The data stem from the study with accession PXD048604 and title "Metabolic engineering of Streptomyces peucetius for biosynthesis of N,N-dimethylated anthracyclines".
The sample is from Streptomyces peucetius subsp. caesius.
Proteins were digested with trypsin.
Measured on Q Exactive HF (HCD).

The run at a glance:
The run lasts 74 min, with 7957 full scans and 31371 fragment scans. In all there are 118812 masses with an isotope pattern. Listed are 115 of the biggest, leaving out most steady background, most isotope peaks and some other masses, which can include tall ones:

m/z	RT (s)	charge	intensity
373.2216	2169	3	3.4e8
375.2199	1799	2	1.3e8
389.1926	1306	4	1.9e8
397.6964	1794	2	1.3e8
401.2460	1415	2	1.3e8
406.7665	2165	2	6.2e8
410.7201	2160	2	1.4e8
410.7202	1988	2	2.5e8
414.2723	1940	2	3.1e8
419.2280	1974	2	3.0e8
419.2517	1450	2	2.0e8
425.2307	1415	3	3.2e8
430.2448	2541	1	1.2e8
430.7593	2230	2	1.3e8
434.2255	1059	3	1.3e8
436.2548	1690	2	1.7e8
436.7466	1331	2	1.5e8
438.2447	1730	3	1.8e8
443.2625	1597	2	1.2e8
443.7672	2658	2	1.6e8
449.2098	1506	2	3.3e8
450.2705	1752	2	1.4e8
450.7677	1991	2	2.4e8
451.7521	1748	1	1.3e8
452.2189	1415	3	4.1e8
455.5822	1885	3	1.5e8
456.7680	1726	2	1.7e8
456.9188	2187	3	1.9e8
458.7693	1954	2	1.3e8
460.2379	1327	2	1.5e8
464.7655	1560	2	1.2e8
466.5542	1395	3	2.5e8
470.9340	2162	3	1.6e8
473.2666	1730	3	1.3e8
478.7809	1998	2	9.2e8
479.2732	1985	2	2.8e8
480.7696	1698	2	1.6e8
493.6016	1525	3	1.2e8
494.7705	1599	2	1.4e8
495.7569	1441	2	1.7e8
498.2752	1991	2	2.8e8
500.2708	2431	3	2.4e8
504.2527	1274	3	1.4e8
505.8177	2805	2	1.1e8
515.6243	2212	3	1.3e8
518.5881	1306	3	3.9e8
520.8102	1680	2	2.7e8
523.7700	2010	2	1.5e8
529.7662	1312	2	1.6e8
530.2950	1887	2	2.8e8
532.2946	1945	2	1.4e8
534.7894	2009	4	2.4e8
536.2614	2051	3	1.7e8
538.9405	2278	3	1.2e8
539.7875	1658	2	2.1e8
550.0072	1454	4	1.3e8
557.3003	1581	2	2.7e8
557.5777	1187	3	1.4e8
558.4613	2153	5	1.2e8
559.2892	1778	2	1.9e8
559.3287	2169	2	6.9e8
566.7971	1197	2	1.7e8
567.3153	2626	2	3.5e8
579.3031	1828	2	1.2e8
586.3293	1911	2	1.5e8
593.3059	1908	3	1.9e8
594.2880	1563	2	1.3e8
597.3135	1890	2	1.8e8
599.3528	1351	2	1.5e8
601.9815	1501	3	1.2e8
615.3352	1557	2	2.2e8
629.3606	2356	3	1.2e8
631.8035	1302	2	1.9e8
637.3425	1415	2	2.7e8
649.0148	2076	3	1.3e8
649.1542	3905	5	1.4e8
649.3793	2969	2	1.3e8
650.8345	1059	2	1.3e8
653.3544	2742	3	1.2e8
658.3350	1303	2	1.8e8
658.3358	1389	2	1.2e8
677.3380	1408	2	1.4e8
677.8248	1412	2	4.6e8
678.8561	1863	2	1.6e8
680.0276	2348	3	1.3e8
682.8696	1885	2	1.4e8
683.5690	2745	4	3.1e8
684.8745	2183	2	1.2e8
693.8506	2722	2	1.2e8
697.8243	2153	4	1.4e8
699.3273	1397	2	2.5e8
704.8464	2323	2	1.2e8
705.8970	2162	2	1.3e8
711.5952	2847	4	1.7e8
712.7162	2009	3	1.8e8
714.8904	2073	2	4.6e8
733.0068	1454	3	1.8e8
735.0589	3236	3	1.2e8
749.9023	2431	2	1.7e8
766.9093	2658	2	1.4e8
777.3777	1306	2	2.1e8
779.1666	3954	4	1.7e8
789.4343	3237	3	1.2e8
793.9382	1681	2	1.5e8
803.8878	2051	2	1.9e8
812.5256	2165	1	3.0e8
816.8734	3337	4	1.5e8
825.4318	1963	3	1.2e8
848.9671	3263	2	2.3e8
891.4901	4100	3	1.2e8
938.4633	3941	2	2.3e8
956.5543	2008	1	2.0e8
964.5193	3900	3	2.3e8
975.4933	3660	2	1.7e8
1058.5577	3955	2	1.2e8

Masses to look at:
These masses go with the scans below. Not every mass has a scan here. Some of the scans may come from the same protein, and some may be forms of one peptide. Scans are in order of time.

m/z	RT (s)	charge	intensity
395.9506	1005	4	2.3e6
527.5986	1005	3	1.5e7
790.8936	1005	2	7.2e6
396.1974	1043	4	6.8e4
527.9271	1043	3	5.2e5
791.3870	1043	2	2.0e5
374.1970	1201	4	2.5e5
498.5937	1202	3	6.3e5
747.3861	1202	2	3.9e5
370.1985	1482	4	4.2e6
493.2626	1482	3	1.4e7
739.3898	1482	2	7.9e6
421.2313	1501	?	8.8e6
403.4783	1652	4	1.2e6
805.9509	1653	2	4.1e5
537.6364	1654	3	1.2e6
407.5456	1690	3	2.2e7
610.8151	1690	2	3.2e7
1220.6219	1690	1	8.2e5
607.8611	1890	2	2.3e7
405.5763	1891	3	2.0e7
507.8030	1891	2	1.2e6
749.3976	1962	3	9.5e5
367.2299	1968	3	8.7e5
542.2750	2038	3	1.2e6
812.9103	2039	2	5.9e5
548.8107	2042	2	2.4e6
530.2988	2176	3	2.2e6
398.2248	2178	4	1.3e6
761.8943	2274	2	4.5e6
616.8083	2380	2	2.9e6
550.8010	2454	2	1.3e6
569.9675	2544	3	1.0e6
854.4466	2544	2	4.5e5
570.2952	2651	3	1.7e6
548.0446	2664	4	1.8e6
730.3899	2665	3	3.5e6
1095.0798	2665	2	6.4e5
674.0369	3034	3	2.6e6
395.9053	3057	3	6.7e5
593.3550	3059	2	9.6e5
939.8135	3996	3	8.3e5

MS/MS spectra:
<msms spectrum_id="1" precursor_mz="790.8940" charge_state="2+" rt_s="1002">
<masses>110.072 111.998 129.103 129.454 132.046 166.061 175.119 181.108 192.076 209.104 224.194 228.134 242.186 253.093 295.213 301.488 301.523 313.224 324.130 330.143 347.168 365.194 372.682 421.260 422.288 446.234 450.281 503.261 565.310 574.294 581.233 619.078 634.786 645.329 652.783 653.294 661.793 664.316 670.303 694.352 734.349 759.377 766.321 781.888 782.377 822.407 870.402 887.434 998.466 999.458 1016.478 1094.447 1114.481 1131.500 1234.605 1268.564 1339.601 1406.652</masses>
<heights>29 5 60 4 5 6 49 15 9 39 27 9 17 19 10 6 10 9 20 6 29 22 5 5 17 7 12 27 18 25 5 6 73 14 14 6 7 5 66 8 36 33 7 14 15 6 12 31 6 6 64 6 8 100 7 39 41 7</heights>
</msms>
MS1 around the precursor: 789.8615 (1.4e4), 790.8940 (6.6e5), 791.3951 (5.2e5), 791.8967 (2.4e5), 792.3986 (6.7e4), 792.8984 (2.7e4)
Top candidate: LKAHDEQNAAGVGDR, 99%
Annotation:
ion	m/z
y1	175.119
y3	347.168
y4	446.234
y5	503.261
y6	574.294
y7	645.329
y8	759.377
y9	887.434
y10	1016.478
y11	1131.500
y12	1268.564
y12++	634.786
y13	1339.601
y13++	670.303
y14++	734.349
b2	242.186
b3	313.224
b4	450.281
b5	565.310
b6	694.352
b7	822.407
b12	1234.605
b14	1406.652
y3-NH3	330.143
y9-NH3	870.402
y10-H2O	998.466
y10-NH3	999.458
y11-NH3	1114.481
y13-NH3++	661.793
b3-H2O	295.213
a4	422.288
precursor-H2O++	781.888
precursor-NH3++	782.377
internal AH-CO	181.108
internal AH	209.104
internal AGV	228.134
internal HD	253.093
internal AHD	324.130
immonium H	110.072

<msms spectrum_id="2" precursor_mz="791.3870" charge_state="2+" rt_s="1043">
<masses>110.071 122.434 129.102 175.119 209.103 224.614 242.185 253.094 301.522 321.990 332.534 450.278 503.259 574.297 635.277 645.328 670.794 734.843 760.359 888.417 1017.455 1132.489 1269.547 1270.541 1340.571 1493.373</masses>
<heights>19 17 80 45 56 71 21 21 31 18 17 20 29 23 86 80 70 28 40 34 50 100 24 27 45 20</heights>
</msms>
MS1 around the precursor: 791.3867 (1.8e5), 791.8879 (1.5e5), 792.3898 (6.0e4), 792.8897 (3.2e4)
Relative to scan 1, the neutral mass is about 0.99 Da heavier. Recurring here: that scan's b2, b4, y1, y5, y6 and y7. Moved by the same mass: scan 1's y8 to 760.359, y9 to 888.417, y10 to 1017.455, y11 to 1132.489, y12 to 1269.547.
Top candidate: LKAHDEQN[+0.9840]AAGVGDR, 99%
Annotation:
ion	m/z
y1	175.119
y5	503.259
y6	574.297
y7	645.328
y8	760.359
y9	888.417
y10	1017.455
y11	1132.489
y12	1269.547
y12++	635.277
y13	1340.571
y13++	670.794
y14++	734.843
b2	242.185
b4	450.278
internal AH	209.103
internal HD	253.094
immonium H	110.071
y12 iso1	1270.541

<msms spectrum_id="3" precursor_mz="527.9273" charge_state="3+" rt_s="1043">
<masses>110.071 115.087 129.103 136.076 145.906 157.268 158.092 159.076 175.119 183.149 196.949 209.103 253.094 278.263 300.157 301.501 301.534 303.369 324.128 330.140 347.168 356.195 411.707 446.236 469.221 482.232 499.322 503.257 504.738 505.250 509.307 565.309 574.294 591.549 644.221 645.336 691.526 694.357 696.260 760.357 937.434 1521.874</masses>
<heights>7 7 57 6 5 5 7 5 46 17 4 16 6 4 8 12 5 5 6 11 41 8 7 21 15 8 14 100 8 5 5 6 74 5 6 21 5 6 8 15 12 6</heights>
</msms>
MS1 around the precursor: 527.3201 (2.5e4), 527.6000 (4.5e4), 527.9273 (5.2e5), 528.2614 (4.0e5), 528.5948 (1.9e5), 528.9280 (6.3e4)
Same neutral mass as scan 2, in a different charge state and at about the same time. Recurring here: that scan's y1, y5, y6, y7 and y8.
Top candidate: LKAHDEQN[+0.9840]AAGVGDR, 98%
Annotation:
ion	m/z
y1	175.119
y3	347.168
y4	446.236
y5	503.257
y6	574.294
y7	645.336
y8	760.357
b5	565.309
b6	694.357
b7++	411.707
b8	937.434
b8++	469.221
b9++	504.738
y1-NH3	158.092
y3-NH3	330.140
internal AH	209.103
internal HD	253.094
internal AHD	324.128
immonium H	110.071

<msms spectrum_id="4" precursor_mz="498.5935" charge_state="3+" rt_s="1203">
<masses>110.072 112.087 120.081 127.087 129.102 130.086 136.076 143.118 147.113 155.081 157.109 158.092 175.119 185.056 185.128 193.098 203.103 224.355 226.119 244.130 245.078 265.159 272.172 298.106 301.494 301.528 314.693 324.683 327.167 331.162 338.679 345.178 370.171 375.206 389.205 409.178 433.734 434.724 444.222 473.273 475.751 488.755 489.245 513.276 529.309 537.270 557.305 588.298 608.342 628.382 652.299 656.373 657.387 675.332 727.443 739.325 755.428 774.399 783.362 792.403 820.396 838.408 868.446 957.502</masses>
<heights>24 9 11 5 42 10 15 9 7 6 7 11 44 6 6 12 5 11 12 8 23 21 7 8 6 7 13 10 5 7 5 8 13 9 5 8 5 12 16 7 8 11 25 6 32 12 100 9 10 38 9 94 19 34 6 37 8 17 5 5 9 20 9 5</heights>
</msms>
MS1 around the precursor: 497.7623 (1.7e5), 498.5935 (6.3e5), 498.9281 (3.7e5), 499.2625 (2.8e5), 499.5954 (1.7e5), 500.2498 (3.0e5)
Top candidate: TREGLVVSDKM[+15.9949]DK, 99%
Annotation:
ion	m/z
y1	147.113
y3	409.178
y4	537.270
y5	652.299
y6	739.325
y6++	370.171
y7	838.408
b4	444.222
b5	557.305
b6	656.373
b9	957.502
y1-H2O	129.102
y1-NH3	130.086
y2-H2O	244.130
y3-CH4SO	345.178
y4-CH4SO	473.273
y5-CH4SO	588.298
y6-CH4SO	675.332
y7-CH4SO	774.399
y7-H2O	820.396
a5	529.309
a6	628.382
internal SDK	331.162
immonium R-NH3	112.087

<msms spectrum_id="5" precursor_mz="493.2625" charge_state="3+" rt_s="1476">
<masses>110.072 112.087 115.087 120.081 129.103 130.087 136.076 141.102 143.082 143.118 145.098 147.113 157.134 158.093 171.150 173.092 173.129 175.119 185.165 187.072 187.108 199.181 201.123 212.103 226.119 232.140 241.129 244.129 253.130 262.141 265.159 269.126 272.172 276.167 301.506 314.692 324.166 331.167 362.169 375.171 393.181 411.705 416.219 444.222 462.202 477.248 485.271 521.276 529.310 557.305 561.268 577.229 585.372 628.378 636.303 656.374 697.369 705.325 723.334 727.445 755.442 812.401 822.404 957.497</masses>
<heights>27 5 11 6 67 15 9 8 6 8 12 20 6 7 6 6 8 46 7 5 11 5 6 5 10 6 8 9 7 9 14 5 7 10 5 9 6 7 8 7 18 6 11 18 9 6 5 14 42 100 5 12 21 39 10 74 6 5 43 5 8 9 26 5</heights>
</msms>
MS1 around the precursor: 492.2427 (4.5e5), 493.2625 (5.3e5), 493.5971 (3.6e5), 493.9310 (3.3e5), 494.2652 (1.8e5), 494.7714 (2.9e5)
Against scan 4, the neutral mass is about 15.99 Da lighter. Recurring here: that scan's b4, b5, b6, b9 and y1. Shifted by that mass, divided by the ion's charge: that scan's y3 to 393.181, y4 to 521.276, y5 to 636.303, y6 to 723.334, y6++ to 362.169.
Top candidate: TREGLVVSDKMDK, 99%
Annotation:
ion	m/z
y1	147.113
y2	262.141
y3	393.181
y4	521.276
y5	636.303
y6	723.334
y6++	362.169
y7	822.404
y7++	411.705
b4	444.222
b5	557.305
b6	656.374
b7	755.442
b9	957.497
y1-H2O	129.103
y1-NH3	130.087
y2-H2O	244.129
y3-H2O	375.171
y6-H2O	705.325
b2-NH3	241.129
a5	529.310
a6	628.378
a7	727.445
internal EG	187.072
internal VS	187.108
internal SDKM	462.202
immonium R-NH3	112.087

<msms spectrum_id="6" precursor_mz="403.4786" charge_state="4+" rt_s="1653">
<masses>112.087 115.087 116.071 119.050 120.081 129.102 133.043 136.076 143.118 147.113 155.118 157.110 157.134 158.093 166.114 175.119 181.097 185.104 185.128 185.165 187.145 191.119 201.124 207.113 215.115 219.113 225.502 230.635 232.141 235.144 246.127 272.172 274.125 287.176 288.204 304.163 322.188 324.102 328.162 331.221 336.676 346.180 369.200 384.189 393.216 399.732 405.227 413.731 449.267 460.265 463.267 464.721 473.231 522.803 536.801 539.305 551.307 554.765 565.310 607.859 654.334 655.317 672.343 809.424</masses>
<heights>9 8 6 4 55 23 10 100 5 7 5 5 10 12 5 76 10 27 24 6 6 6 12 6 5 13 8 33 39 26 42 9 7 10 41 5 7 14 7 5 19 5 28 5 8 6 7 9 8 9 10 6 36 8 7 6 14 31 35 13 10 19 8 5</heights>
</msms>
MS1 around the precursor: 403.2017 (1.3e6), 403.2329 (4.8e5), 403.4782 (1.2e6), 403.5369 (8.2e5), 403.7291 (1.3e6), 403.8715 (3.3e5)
Top candidate: LVRGDREVFGIHGR, 99%
Annotation:
ion	m/z
y1	175.119
y2	232.141
y3	369.200
y3++	185.104
y5	539.305
b7++	413.731
b8++	463.267
b9++	536.801
b10++	565.310
y1-H2O	157.110
y1-NH3	158.093
y2-NH3	215.115
b7-NH3	809.424
a2	185.165
immonium R-NH3	112.087
immonium F	120.081

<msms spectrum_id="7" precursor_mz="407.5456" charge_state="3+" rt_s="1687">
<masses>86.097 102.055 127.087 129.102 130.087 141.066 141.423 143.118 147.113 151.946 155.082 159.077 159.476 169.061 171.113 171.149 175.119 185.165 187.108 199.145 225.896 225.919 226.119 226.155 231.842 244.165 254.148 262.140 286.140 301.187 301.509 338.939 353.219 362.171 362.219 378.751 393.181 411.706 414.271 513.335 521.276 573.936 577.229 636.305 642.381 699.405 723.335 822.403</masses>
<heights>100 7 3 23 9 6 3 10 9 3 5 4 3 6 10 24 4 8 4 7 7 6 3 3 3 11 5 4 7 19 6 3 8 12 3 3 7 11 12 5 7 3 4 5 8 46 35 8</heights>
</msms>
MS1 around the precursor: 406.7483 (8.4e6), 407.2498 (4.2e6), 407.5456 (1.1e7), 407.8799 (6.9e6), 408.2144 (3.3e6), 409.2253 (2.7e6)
Against scan 5, the neutral mass is about 257.15 Da lighter. Recurring here: that scan's y2, y3, y4, y5, y6, y6++, y7 and y7++.
Top candidate: EGLVVSDKMDK, 99%
Annotation:
ion	m/z
y1	147.113
y2	262.140
y3	393.181
y4	521.276
y5	636.305
y6	723.335
y6++	362.171
y7	822.403
y7++	411.706
y1-H2O	129.102
y1-NH3	130.087
b2-H2O	169.061
a1	102.055
a2	159.077
internal GL-CO	143.118
internal GL	171.113
internal VV-CO	171.149
internal VS	187.108
internal VV	199.145
immonium L/I	86.097

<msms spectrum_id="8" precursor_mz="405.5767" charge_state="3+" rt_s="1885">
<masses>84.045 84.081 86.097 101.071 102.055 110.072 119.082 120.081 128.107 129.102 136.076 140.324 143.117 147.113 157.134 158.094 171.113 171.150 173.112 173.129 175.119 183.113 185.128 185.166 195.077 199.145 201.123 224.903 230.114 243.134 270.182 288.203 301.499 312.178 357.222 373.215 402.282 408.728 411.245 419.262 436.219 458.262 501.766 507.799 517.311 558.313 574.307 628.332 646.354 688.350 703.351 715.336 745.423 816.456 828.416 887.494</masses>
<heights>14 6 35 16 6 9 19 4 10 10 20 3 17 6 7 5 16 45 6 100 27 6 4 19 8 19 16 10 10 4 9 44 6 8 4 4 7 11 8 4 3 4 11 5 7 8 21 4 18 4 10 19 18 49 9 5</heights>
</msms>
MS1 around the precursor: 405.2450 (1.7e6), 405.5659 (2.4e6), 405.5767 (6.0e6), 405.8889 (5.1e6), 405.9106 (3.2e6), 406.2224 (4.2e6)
Top candidate: TVVVAVEDRVK, 99%
Annotation:
ion	m/z
y1	147.113
y3	402.282
y4	517.311
y5	646.354
y6	745.423
y6++	373.215
y7	816.456
y7++	408.728
y8++	458.262
y9++	507.799
b2	201.123
y1-H2O	129.102
y5-H2O	628.332
b2-H2O	183.113
a2	173.129
internal VVA	270.182
immonium E-H2O	84.045
immonium K-NH3	84.081
immonium E	102.055

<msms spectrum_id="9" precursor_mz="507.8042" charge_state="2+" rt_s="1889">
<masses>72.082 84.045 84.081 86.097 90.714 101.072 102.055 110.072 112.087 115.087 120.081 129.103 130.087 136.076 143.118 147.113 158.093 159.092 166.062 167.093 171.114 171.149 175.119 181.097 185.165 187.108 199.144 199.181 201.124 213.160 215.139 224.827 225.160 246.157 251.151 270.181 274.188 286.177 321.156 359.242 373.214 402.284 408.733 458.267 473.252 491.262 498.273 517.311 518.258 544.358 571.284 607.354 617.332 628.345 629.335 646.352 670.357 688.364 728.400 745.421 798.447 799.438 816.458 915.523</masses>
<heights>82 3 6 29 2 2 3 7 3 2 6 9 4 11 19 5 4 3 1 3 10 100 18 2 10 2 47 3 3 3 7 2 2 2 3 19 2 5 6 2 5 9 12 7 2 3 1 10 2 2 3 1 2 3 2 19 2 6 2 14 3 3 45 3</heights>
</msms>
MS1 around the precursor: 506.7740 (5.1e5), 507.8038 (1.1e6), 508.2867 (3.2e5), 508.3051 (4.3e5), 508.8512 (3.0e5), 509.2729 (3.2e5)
Relative to scan 8, this peptide measures about 200.11 Da lighter. The two peak together, so the shorter may have broken off the longer in the ion source. The peaks in common include scan 8's y3, y4, y5, y6, y6++, y7, y7++ and y8++.
Top candidate: VVAVEDRVK, 99%
Annotation:
ion	m/z
y1	147.113
y3	402.284
y4	517.311
y5	646.352
y6	745.421
y6++	373.214
y7	816.458
y7++	408.733
y8	915.523
y8++	458.267
b2	199.144
b3	270.181
y1-H2O	129.103
y1-NH3	130.087
y5-H2O	628.345
y6-NH3	728.400
y7-H2O	798.447
y7-NH3	799.438
a2	171.149
internal VA-CO	143.118
internal VA	171.114
immonium V	72.082
immonium E-H2O	84.045
immonium K-NH3	84.081
immonium E	102.055
immonium R-NH3	112.087

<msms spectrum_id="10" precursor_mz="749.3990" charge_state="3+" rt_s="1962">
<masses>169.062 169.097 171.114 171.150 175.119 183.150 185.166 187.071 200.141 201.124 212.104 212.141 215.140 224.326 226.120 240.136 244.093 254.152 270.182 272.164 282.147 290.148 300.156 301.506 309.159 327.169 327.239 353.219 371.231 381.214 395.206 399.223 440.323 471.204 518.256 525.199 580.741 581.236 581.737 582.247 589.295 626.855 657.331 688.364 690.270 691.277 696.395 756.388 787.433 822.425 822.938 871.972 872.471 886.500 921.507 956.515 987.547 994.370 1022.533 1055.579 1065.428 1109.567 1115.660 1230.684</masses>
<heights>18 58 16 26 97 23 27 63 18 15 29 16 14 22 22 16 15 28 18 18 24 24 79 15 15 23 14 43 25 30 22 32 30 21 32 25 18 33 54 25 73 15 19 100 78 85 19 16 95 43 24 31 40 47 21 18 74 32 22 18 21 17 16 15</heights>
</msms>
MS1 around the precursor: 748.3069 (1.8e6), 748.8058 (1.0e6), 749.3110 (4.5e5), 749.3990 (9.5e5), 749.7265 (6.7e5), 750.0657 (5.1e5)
Top candidate: EGLVVSDK[+57.0215]MDKTVVVAVEDR, 40%; or EGLVVSDKM[+57.0215]DKTVVVAVEDR, 10%; or EGLVVSD[+57.0215]KMDKTVVVAVEDR, 10%; or EGLVVSDKMDK[+57.0215]TVVVAVEDR, 5%
The site of the modification is ambiguous.
Annotation for the first candidate:
ion	m/z
y1	175.119
y2	290.148
y4	518.256
y5	589.295
y6	688.364
y7	787.433
y8	886.500
y9	987.547
b2	187.071
b3	300.156
b4	399.223
y14-H2O++	822.425
b2-H2O	169.062
b3-H2O	282.147
b4-H2O	381.214
a3	272.164
a4	371.231
internal GL	171.114
internal TV	201.124
internal GLV	270.182

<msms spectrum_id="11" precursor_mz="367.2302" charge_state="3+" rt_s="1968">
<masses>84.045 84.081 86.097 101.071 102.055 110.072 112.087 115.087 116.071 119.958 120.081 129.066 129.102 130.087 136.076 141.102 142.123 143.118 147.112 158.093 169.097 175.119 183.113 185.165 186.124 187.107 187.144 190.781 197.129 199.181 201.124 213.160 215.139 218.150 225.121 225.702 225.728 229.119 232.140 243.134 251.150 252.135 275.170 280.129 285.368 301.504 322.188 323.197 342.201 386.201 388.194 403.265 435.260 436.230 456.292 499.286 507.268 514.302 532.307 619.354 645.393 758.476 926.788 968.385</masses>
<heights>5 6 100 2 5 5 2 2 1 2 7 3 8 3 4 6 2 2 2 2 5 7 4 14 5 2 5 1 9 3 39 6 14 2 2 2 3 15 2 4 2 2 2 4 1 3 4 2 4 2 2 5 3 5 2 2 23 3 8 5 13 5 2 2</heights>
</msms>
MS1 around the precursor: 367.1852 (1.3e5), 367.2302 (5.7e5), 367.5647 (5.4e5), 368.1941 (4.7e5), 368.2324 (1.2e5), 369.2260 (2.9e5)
Top candidate: IVEILEK[+57.0215]AK, 70%
Annotation:
ion	m/z
y1	147.112
y2	218.150
y3	403.265
y4	532.307
y5	645.393
y5++	323.197
y6	758.476
b2	213.160
b3	342.201
y1-H2O	129.102
y1-NH3	130.087
y2-NH3	201.124
y4-H2O	514.302
y7-H2O++	435.260
a2	185.165
internal EI-CO	215.139
internal EI-H2O	225.121
internal VE	229.119
internal EI	243.134
internal EK[+57.0215]A	386.201
internal LEK[+57.0215]A	499.286
immonium E-H2O	84.045
immonium K-NH3	84.081
immonium L/I	86.097
immonium E	102.055

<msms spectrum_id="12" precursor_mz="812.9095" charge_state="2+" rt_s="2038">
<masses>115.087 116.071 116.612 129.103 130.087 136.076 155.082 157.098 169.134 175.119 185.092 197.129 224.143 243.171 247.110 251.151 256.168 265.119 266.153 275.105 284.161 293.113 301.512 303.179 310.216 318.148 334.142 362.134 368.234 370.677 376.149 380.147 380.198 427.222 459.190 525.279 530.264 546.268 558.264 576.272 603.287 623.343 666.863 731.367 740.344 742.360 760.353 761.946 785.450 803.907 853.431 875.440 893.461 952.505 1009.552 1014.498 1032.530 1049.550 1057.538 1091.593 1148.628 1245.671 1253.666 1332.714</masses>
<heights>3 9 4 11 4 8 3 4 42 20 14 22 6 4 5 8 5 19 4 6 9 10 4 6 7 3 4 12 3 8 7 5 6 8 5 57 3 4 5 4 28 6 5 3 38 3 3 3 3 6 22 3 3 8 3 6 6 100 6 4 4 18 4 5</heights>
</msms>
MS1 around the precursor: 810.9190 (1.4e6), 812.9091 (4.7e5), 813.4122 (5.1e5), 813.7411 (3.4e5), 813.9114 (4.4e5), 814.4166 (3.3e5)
Top candidate: EYSPVPVLHGGGQER, 99%
Annotation:
ion	m/z
y1	175.119
y5	546.268
y6	603.287
y7	740.344
y7++	370.677
y8	853.431
y8++	427.222
y9	952.505
y10	1049.550
y10++	525.279
y11	1148.628
y12	1245.671
y12++	623.343
y13	1332.714
y13++	666.863
b2	293.113
b3	380.147
b5	576.272
y10-NH3	1032.530
b2-H2O	275.105
b3-H2O	362.134
b4-H2O	459.190
b5-H2O	558.264
a2	265.119
precursor-H2O++	803.907
internal SP-CO	157.098
internal PV-CO	169.134
internal SP	185.092
internal PV	197.129
internal LH	251.151
internal SPV-H2O	266.153
internal SPV	284.161
internal PVL	310.216
immonium Y	136.076

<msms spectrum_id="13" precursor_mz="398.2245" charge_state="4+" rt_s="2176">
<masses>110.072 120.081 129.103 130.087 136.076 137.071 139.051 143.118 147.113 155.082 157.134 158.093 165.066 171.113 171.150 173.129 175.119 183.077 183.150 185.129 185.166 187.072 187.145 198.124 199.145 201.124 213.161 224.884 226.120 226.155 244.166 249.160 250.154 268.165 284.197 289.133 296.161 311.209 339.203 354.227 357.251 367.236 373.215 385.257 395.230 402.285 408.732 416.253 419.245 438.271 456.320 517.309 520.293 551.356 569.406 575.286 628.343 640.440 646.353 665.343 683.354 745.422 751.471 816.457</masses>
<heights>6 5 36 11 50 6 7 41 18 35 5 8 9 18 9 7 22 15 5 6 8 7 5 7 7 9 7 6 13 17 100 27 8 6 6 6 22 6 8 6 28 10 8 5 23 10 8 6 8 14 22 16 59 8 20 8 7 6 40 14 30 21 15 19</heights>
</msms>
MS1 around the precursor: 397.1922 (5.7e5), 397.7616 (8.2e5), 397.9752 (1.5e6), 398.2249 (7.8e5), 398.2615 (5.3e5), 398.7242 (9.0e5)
Top candidate: MDKTVVVAVEDRVK isolated at M+1, 99%
Annotation:
ion	m/z
y1	147.113
y3	402.285
y4	517.309
y5	646.353
y6	745.422
y6++	373.215
y7	816.457
y7++	408.732
b5	575.286
y1-H2O	129.103
y1-NH3	130.087
y3-NH3	385.257
y4-H2O++	250.154
y5-H2O	628.343

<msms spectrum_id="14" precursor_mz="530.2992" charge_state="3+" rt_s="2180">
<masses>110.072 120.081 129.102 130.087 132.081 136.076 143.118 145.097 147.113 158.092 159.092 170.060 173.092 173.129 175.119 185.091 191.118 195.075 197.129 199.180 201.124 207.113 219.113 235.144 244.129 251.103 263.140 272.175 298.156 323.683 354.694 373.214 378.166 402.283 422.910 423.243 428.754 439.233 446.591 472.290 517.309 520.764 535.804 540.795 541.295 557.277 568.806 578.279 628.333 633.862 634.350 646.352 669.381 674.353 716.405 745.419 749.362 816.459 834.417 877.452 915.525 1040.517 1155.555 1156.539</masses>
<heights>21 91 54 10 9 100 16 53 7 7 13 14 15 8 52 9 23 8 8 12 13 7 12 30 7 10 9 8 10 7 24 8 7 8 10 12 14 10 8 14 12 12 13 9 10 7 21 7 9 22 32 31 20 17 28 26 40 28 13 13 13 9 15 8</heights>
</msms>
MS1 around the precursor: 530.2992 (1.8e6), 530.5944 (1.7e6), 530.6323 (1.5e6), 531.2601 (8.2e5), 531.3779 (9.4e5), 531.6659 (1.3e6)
Relative to scan 8, the neutral mass is about 374.17 Da heavier. The peaks in common include that scan's y1, y3, y4, y5, y6, y6++ and y7.
Top candidate: MDKTVVVAVEDRVK, 99%
Annotation:
ion	m/z
y1	147.113
y3	402.283
y4	517.309
y5	646.352
y5++	323.683
y6	745.419
y6++	373.214
y7	816.459
y8	915.525
b6	674.353
y1-H2O	129.102
y1-NH3	130.087
b5-H2O	557.277

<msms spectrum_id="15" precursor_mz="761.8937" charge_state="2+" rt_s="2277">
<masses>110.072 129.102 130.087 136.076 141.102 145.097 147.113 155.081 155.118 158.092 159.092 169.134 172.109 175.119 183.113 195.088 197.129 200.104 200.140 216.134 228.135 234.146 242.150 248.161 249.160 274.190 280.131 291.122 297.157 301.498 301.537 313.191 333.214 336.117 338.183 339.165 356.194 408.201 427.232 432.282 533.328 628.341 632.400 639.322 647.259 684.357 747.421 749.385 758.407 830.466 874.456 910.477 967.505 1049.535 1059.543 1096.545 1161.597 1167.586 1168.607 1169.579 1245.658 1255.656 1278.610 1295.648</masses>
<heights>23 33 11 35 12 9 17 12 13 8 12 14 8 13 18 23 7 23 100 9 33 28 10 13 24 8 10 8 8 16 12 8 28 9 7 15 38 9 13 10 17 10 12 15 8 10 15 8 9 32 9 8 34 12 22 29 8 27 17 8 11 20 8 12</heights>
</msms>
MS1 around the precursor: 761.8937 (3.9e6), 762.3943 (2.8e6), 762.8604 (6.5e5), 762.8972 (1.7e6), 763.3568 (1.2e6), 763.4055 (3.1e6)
Top candidate: NLQAEGYDVTVVSK, 99%
Annotation:
ion	m/z
y1	147.113
y2	234.146
y3	333.214
y4	432.282
y5	533.328
y6	632.400
y7	747.421
y8	910.477
y9	967.505
y10	1096.545
y11	1167.586
y12	1295.648
b2	228.135
b3	356.194
b4	427.232
y1-H2O	129.102
y1-NH3	130.087
y2-H2O	216.134
y12-NH3	1278.610
y12-H2O++	639.322
b3-H2O	338.183
b3-NH3	339.165
a2	200.140
internal QA-CO	172.109
internal QA	200.104
internal LQ	242.150
internal GYD	336.117
immonium Y	136.076

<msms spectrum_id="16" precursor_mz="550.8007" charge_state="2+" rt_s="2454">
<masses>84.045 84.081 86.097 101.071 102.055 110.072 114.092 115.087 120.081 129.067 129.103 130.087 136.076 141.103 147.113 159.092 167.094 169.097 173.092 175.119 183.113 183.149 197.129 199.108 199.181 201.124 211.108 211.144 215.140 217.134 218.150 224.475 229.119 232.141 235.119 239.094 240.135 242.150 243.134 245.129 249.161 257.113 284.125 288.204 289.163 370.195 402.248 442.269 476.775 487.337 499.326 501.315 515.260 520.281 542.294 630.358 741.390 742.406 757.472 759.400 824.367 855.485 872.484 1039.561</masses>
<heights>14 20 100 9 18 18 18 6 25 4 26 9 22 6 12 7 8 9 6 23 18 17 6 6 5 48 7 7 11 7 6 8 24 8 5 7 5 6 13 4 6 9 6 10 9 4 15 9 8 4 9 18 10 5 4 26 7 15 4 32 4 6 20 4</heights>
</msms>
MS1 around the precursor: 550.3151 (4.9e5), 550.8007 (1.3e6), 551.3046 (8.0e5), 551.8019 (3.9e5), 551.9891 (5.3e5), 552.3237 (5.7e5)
Top candidate: EVIEEVLNR, 99%
Annotation:
ion	m/z
y1	175.119
y2	289.163
y3	402.248
y4	501.315
y5	630.358
y6	759.400
y7	872.484
b2	229.119
y6-H2O	741.390
b2-H2O	211.108
a1	102.055
a2	201.124
precursor-NH3++	542.294
internal IE-CO	215.140
internal IE	243.134
immonium E-H2O	84.045
immonium L/I	86.097

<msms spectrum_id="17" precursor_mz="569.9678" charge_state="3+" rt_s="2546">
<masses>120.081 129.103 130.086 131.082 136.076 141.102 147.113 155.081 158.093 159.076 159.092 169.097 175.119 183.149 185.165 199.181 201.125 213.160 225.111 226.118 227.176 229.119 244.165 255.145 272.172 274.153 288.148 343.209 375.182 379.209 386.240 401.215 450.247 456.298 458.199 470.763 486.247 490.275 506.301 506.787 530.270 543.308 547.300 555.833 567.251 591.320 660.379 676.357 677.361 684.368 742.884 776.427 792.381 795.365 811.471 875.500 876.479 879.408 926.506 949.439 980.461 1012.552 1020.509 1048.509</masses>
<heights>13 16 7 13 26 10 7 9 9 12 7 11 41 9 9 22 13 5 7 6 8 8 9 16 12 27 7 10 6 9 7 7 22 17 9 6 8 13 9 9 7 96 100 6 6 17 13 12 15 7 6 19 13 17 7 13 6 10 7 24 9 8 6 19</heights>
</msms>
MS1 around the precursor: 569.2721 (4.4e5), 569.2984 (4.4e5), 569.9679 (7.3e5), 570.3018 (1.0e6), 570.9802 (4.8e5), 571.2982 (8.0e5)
Top candidate: VELNHSDPGVLPAGFR, 99%
Annotation:
ion	m/z
y1	175.119
y3	379.209
y4	450.247
y5	547.300
y5++	274.153
y6	660.379
b2	229.119
b7	795.365
b9	949.439
b10	1048.509
y1-NH3	158.093
y5-NH3	530.270
b5-H2O++	288.148
a2	201.125
a10	1020.509
internal PAG	226.118
immonium F	120.081

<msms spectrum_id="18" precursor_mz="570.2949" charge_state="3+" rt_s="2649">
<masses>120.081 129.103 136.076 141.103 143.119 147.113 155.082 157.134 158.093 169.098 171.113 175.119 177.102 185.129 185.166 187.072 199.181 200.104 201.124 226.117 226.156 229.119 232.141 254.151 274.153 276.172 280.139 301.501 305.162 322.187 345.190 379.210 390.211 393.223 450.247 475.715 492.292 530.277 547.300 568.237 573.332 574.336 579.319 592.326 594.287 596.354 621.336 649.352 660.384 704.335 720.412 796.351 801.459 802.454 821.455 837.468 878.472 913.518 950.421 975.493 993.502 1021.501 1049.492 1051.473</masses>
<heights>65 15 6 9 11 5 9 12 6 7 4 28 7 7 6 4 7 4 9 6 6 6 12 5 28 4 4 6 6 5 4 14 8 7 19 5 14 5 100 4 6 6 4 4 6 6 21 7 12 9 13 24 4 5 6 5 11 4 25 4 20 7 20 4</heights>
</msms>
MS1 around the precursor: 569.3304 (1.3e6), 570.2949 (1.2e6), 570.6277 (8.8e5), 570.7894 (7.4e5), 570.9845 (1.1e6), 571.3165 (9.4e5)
Relative to scan 17, the neutral mass is about 0.98 Da heavier. Recurring here: that scan's b2, y1, y3, y4, y5, y5++ and y6. Shifted by that mass: that scan's b7 to 796.351, b9 to 950.421, b10 to 1049.492.
Top candidate: VELN[+0.9840]HSDPGVLPAGFR, 95%
Annotation:
ion	m/z
y1	175.119
y2	322.187
y3	379.210
y4	450.247
y5	547.300
y5++	274.153
y6	660.384
b2	229.119
b5	594.287
b7	796.351
b9	950.421
b9++	475.715
b10	1049.492
y1-NH3	158.093
y2-NH3	305.162
y5-NH3	530.277
a2	201.124
a10	1021.501
internal PA-CO	141.103
internal PG	155.082
internal PA	169.098
internal PAG	226.117
internal PGV	254.151
immonium F	120.081

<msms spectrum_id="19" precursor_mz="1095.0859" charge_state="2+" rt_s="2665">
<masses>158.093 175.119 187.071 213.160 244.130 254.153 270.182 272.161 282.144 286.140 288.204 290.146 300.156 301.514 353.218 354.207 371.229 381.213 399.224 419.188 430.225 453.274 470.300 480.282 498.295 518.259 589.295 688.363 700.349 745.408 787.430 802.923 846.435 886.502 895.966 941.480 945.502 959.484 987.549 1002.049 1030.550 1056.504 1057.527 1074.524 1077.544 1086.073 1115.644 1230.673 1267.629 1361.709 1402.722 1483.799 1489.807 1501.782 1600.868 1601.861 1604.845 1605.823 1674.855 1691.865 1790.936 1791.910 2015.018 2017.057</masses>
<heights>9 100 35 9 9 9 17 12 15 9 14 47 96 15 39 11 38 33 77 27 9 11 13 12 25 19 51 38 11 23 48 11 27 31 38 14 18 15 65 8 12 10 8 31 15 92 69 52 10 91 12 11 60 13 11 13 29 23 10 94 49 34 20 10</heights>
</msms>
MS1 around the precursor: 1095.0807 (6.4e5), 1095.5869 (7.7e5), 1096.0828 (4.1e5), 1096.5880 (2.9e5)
Compared with scan 7, the neutral mass is about 968.54 Da heavier. Moved by the same mass: scan 7's y1 to 1115.644 (y10 here), y2 to 1230.673 (y11 here), y3 to 1361.709 (y12 here), y4 to 1489.807 (y13 here), y5 to 1604.845 (y14 here).
Top candidate: EGLVVSDKMDKTVVVAVEDR, 99%
Annotation:
ion	m/z
y1	175.119
y2	290.146
y3	419.188
y4	518.259
y5	589.295
y6	688.363
y7	787.430
y8	886.502
y9	987.549
y10	1115.644
y11	1230.673
y12	1361.709
y13	1489.807
y13++	745.408
y14	1604.845
y14++	802.923
y15	1691.865
y15++	846.435
y16	1790.936
y16++	895.966
y17++	945.502
y18++	1002.049
y19++	1030.550
b2	187.071
b3	300.156
b4	399.224
b5	498.295
b7	700.349
b9	959.484
b10	1074.524
b13	1402.722
b14	1501.782
b15	1600.868
b19	2015.018
y1-NH3	158.093
y15-NH3	1674.855
b3-H2O	282.144
b4-H2O	381.213
b5-H2O	480.282
b9-H2O	941.480
b10-H2O	1056.504
b14-H2O	1483.799
a3	272.161
a4	371.229
a5	470.300
precursor-H2O++	1086.073
internal LV	213.160
internal DK	244.130
internal GLV	270.182
b15 iso1	1601.861

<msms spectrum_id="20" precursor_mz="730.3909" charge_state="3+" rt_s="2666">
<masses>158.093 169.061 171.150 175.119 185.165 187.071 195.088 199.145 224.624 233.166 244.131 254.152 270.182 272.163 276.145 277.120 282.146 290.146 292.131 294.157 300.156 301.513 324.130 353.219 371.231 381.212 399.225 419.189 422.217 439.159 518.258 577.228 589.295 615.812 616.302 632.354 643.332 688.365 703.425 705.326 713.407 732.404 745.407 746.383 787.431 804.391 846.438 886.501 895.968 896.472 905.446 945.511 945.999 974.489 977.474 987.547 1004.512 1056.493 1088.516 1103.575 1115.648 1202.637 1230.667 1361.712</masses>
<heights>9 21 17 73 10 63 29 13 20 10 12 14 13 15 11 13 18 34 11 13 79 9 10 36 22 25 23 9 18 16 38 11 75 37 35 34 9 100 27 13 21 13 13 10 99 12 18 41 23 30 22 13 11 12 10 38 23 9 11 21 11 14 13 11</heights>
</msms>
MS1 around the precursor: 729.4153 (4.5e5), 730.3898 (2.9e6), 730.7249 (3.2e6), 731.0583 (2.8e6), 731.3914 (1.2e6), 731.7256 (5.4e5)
Same neutral mass as scan 19, at another charge and at about the same time. The peaks in common include that scan's y9, y10, y11, y12, y13++, y15++, y16++ and y17++.
Top candidate: EGLVVSDKMDKTVVVAVEDR, 99%
Annotation:
ion	m/z
y1	175.119
y2	290.146
y3	419.189
y4	518.258
y5	589.295
y6	688.365
y7	787.431
y8	886.501
y9	987.547
y10	1115.648
y11	1230.667
y12	1361.712
y13++	745.407
y15++	846.438
y16++	895.968
y17++	945.511
b2	187.071
b3	300.156
b4	399.225
y1-NH3	158.093
b2-H2O	169.061
b3-H2O	282.146
b4-H2O	381.212
b12-H2O++	643.332
a3	272.163
a4	371.231
internal VV-CO	171.150
internal VV	199.145
internal DK	244.131
internal GLV	270.182
y16++ iso1	896.472

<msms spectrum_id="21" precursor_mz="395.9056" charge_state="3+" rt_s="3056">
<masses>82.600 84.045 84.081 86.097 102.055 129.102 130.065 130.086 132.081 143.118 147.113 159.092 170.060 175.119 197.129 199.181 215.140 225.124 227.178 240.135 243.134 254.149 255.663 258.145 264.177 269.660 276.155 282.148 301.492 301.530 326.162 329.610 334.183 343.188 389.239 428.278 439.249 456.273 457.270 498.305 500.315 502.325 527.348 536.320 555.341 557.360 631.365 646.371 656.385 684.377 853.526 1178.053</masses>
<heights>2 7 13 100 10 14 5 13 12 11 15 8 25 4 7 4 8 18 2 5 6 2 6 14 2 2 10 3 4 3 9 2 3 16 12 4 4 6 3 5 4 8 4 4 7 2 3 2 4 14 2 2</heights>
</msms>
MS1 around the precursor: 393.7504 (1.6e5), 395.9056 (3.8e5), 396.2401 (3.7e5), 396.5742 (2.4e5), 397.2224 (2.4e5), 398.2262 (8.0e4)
Top candidate: WRIVEILEK, 99%
Annotation:
ion	m/z
y1	147.113
y2	276.155
y3	389.239
y4	502.325
y5	631.365
y8++	500.315
b2	343.188
b3	456.273
b4	555.341
b5	684.377
y1-H2O	129.102
y1-NH3	130.086
y2-H2O	258.145
y2-NH3++	130.065
b2-NH3	326.162
b3-NH3	439.249
b4-NH3++	269.660
b5-NH3++	334.183
a3	428.278
a4	527.348
a5	656.385
internal IL-CO	199.181
internal EI-CO	215.140
internal EI-H2O	225.124
internal IL	227.178
internal EI	243.134
internal RIVE	498.305
immonium E-H2O	84.045
immonium K-NH3	84.081
immonium L/I	86.097
immonium E	102.055
immonium W	159.092

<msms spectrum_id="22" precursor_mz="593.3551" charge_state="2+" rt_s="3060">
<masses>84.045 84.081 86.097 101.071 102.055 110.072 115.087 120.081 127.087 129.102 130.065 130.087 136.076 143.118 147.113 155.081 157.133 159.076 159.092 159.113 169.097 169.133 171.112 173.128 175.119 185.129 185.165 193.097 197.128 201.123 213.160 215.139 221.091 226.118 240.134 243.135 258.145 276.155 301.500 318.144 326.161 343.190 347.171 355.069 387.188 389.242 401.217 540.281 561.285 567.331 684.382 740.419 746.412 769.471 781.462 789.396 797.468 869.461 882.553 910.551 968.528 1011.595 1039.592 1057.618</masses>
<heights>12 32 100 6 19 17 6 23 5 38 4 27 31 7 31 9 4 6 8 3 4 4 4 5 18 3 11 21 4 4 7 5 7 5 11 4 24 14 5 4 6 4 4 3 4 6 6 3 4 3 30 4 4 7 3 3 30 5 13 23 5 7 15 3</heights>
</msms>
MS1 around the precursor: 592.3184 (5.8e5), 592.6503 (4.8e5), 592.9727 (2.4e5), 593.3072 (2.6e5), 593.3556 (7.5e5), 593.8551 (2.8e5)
The same neutral mass as scan 21, at another charge and at about the same time. Shared peaks include scan 21's b2, b5, y1, y2 and y3.
Top candidate: WRIVEILEK, 99%
Annotation:
ion	m/z
y1	147.113
y2	276.155
y3	389.242
b2	343.190
b5	684.382
b6	797.468
b7	910.551
b8	1039.592
y1-H2O	129.102
y1-NH3	130.087
y2-H2O	258.145
b2-NH3	326.161
a6	769.471
a7	882.553
a8	1011.595
internal IV-CO	185.165
internal IV	213.160
internal EI-CO	215.139
internal EI	243.135
immonium E-H2O	84.045
immonium K-NH3	84.081
immonium L/I	86.097
immonium E	102.055
immonium W	159.092

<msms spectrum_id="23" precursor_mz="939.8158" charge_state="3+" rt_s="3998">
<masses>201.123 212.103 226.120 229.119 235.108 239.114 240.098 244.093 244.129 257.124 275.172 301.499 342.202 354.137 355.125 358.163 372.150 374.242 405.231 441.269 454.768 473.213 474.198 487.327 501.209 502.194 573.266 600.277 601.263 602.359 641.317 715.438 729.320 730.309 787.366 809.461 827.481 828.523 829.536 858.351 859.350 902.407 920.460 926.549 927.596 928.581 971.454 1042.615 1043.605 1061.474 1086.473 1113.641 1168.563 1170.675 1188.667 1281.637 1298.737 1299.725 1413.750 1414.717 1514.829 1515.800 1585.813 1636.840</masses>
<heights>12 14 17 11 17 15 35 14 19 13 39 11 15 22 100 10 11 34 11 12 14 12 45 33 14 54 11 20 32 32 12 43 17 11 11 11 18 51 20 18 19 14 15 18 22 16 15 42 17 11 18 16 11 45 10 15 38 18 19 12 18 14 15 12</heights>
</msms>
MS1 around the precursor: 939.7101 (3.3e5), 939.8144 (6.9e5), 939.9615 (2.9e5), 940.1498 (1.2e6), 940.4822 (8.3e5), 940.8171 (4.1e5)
Top candidate: QQDFVEEIDKATDGAGADVILDIVGAK, 99%
Annotation:
ion	m/z
y3	275.172
y4	374.242
y5	487.327
y6	602.359
y7	715.438
y8	828.523
y9	927.596
y10	1042.615
y11	1113.641
y12	1170.675
y14	1298.737
y15	1413.750
y16	1514.829
y17	1585.813
b2	257.124
b3	372.150
y2-NH3	201.123
b2-H2O	239.114
b2-NH3	240.098
b3-H2O	354.137
b3-NH3	355.125
b4-H2O	501.209
b4-NH3	502.194
b5-H2O	600.277
b5-NH3	601.263
b6-H2O	729.320
b6-NH3	730.309
b7-H2O	858.351
b7-NH3	859.350
b8-H2O	971.454
b9-H2O	1086.473
internal VE	229.119
internal QD	244.093
internal DK	244.129
internal ILD	342.202
internal VEE	358.163
internal DVIL	441.269

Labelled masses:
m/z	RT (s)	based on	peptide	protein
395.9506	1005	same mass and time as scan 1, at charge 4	LKAHDEQNAAGVGDR	rpsQ
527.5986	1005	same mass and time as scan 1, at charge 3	LKAHDEQNAAGVGDR	rpsQ
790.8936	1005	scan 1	LKAHDEQNAAGVGDR	rpsQ
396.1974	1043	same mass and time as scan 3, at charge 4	LKAHDEQN[+0.9840]AAGVGDR	rpsQ
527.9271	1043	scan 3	LKAHDEQN[+0.9840]AAGVGDR	rpsQ
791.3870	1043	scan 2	LKAHDEQN[+0.9840]AAGVGDR	rpsQ
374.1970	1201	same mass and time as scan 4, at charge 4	TREGLVVSDKM[+15.9949]DK	rpsQ
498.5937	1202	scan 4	TREGLVVSDKM[+15.9949]DK	rpsQ
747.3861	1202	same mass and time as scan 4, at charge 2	TREGLVVSDKM[+15.9949]DK	rpsQ
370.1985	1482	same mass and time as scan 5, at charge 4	TREGLVVSDKMDK	rpsQ
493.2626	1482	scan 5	TREGLVVSDKMDK	rpsQ
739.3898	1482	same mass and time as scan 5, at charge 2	TREGLVVSDKMDK	rpsQ
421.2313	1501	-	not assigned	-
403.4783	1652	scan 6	LVRGDREVFGIHGR	PhoH family protein (A0ABY6IBA5)
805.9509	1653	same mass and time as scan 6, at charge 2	LVRGDREVFGIHGR	PhoH family protein (A0ABY6IBA5)
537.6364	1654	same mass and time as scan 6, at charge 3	LVRGDREVFGIHGR	PhoH family protein (A0ABY6IBA5)
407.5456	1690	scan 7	EGLVVSDKMDK	rpsQ
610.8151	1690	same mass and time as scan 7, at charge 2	EGLVVSDKMDK	rpsQ
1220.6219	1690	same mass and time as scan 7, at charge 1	EGLVVSDKMDK	rpsQ
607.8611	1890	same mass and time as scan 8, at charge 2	TVVVAVEDRVK	rpsQ
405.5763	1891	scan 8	TVVVAVEDRVK	rpsQ
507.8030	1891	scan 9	VVAVEDRVK	rpsQ
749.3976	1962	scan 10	EGLVVSDK[+57.0215]MDKTVVVAVEDR (only a guess)	rpsQ, if the peptide is right
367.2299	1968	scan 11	IVEILEK[+57.0215]AK (uncertain)	rpsQ, if the peptide is right
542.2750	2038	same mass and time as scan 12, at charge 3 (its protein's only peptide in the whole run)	EYSPVPVLHGGGQER	Cysteine desulfurase (A0ABY6ICX7) (rests on one peptide)
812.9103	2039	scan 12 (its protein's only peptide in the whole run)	EYSPVPVLHGGGQER	Cysteine desulfurase (A0ABY6ICX7) (rests on one peptide)
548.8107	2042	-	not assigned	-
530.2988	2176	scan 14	MDKTVVVAVEDRVK	rpsQ
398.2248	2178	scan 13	MDKTVVVAVEDRVK isolated at M+1	rpsQ
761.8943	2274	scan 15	NLQAEGYDVTVVSK	PhoH family protein (A0ABY6IBA5)
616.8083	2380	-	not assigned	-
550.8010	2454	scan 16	EVIEEVLNR	PhoH family protein (A0ABY6IBA5)
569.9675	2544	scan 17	VELNHSDPGVLPAGFR	PhoH family protein (A0ABY6IBA5)
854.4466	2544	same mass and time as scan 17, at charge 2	VELNHSDPGVLPAGFR	PhoH family protein (A0ABY6IBA5)
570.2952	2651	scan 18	VELN[+0.9840]HSDPGVLPAGFR	PhoH family protein (A0ABY6IBA5)
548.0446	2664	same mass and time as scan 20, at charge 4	EGLVVSDKMDKTVVVAVEDR	rpsQ
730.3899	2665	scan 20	EGLVVSDKMDKTVVVAVEDR	rpsQ
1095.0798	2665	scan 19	EGLVVSDKMDKTVVVAVEDR	rpsQ
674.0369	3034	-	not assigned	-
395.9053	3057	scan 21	WRIVEILEK	rpsQ
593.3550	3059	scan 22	WRIVEILEK	rpsQ
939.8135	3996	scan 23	QQDFVEEIDKATDGAGADVILDIVGAK	-

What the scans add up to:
- Scans 1, 2, 3, 4, 5, 7, 8, 9, 13, 14, 19, 20, 21 and 22: 8 peptides of Small ribosomal subunit protein uS17 (rpsQ, A0ABY6ID45). These scans cover residues 18-41, 55-69 and 84-92 of its 94 residues. Scans 10 and 11 may belong here too.
- Scans 6, 15, 16, 17 and 18: 4 peptides of PhoH family protein (OGH68_23550, A0ABY6IBA5). These scans cover residues 92-107, 121-134, 220-233 and 326-334 of its 440 residues.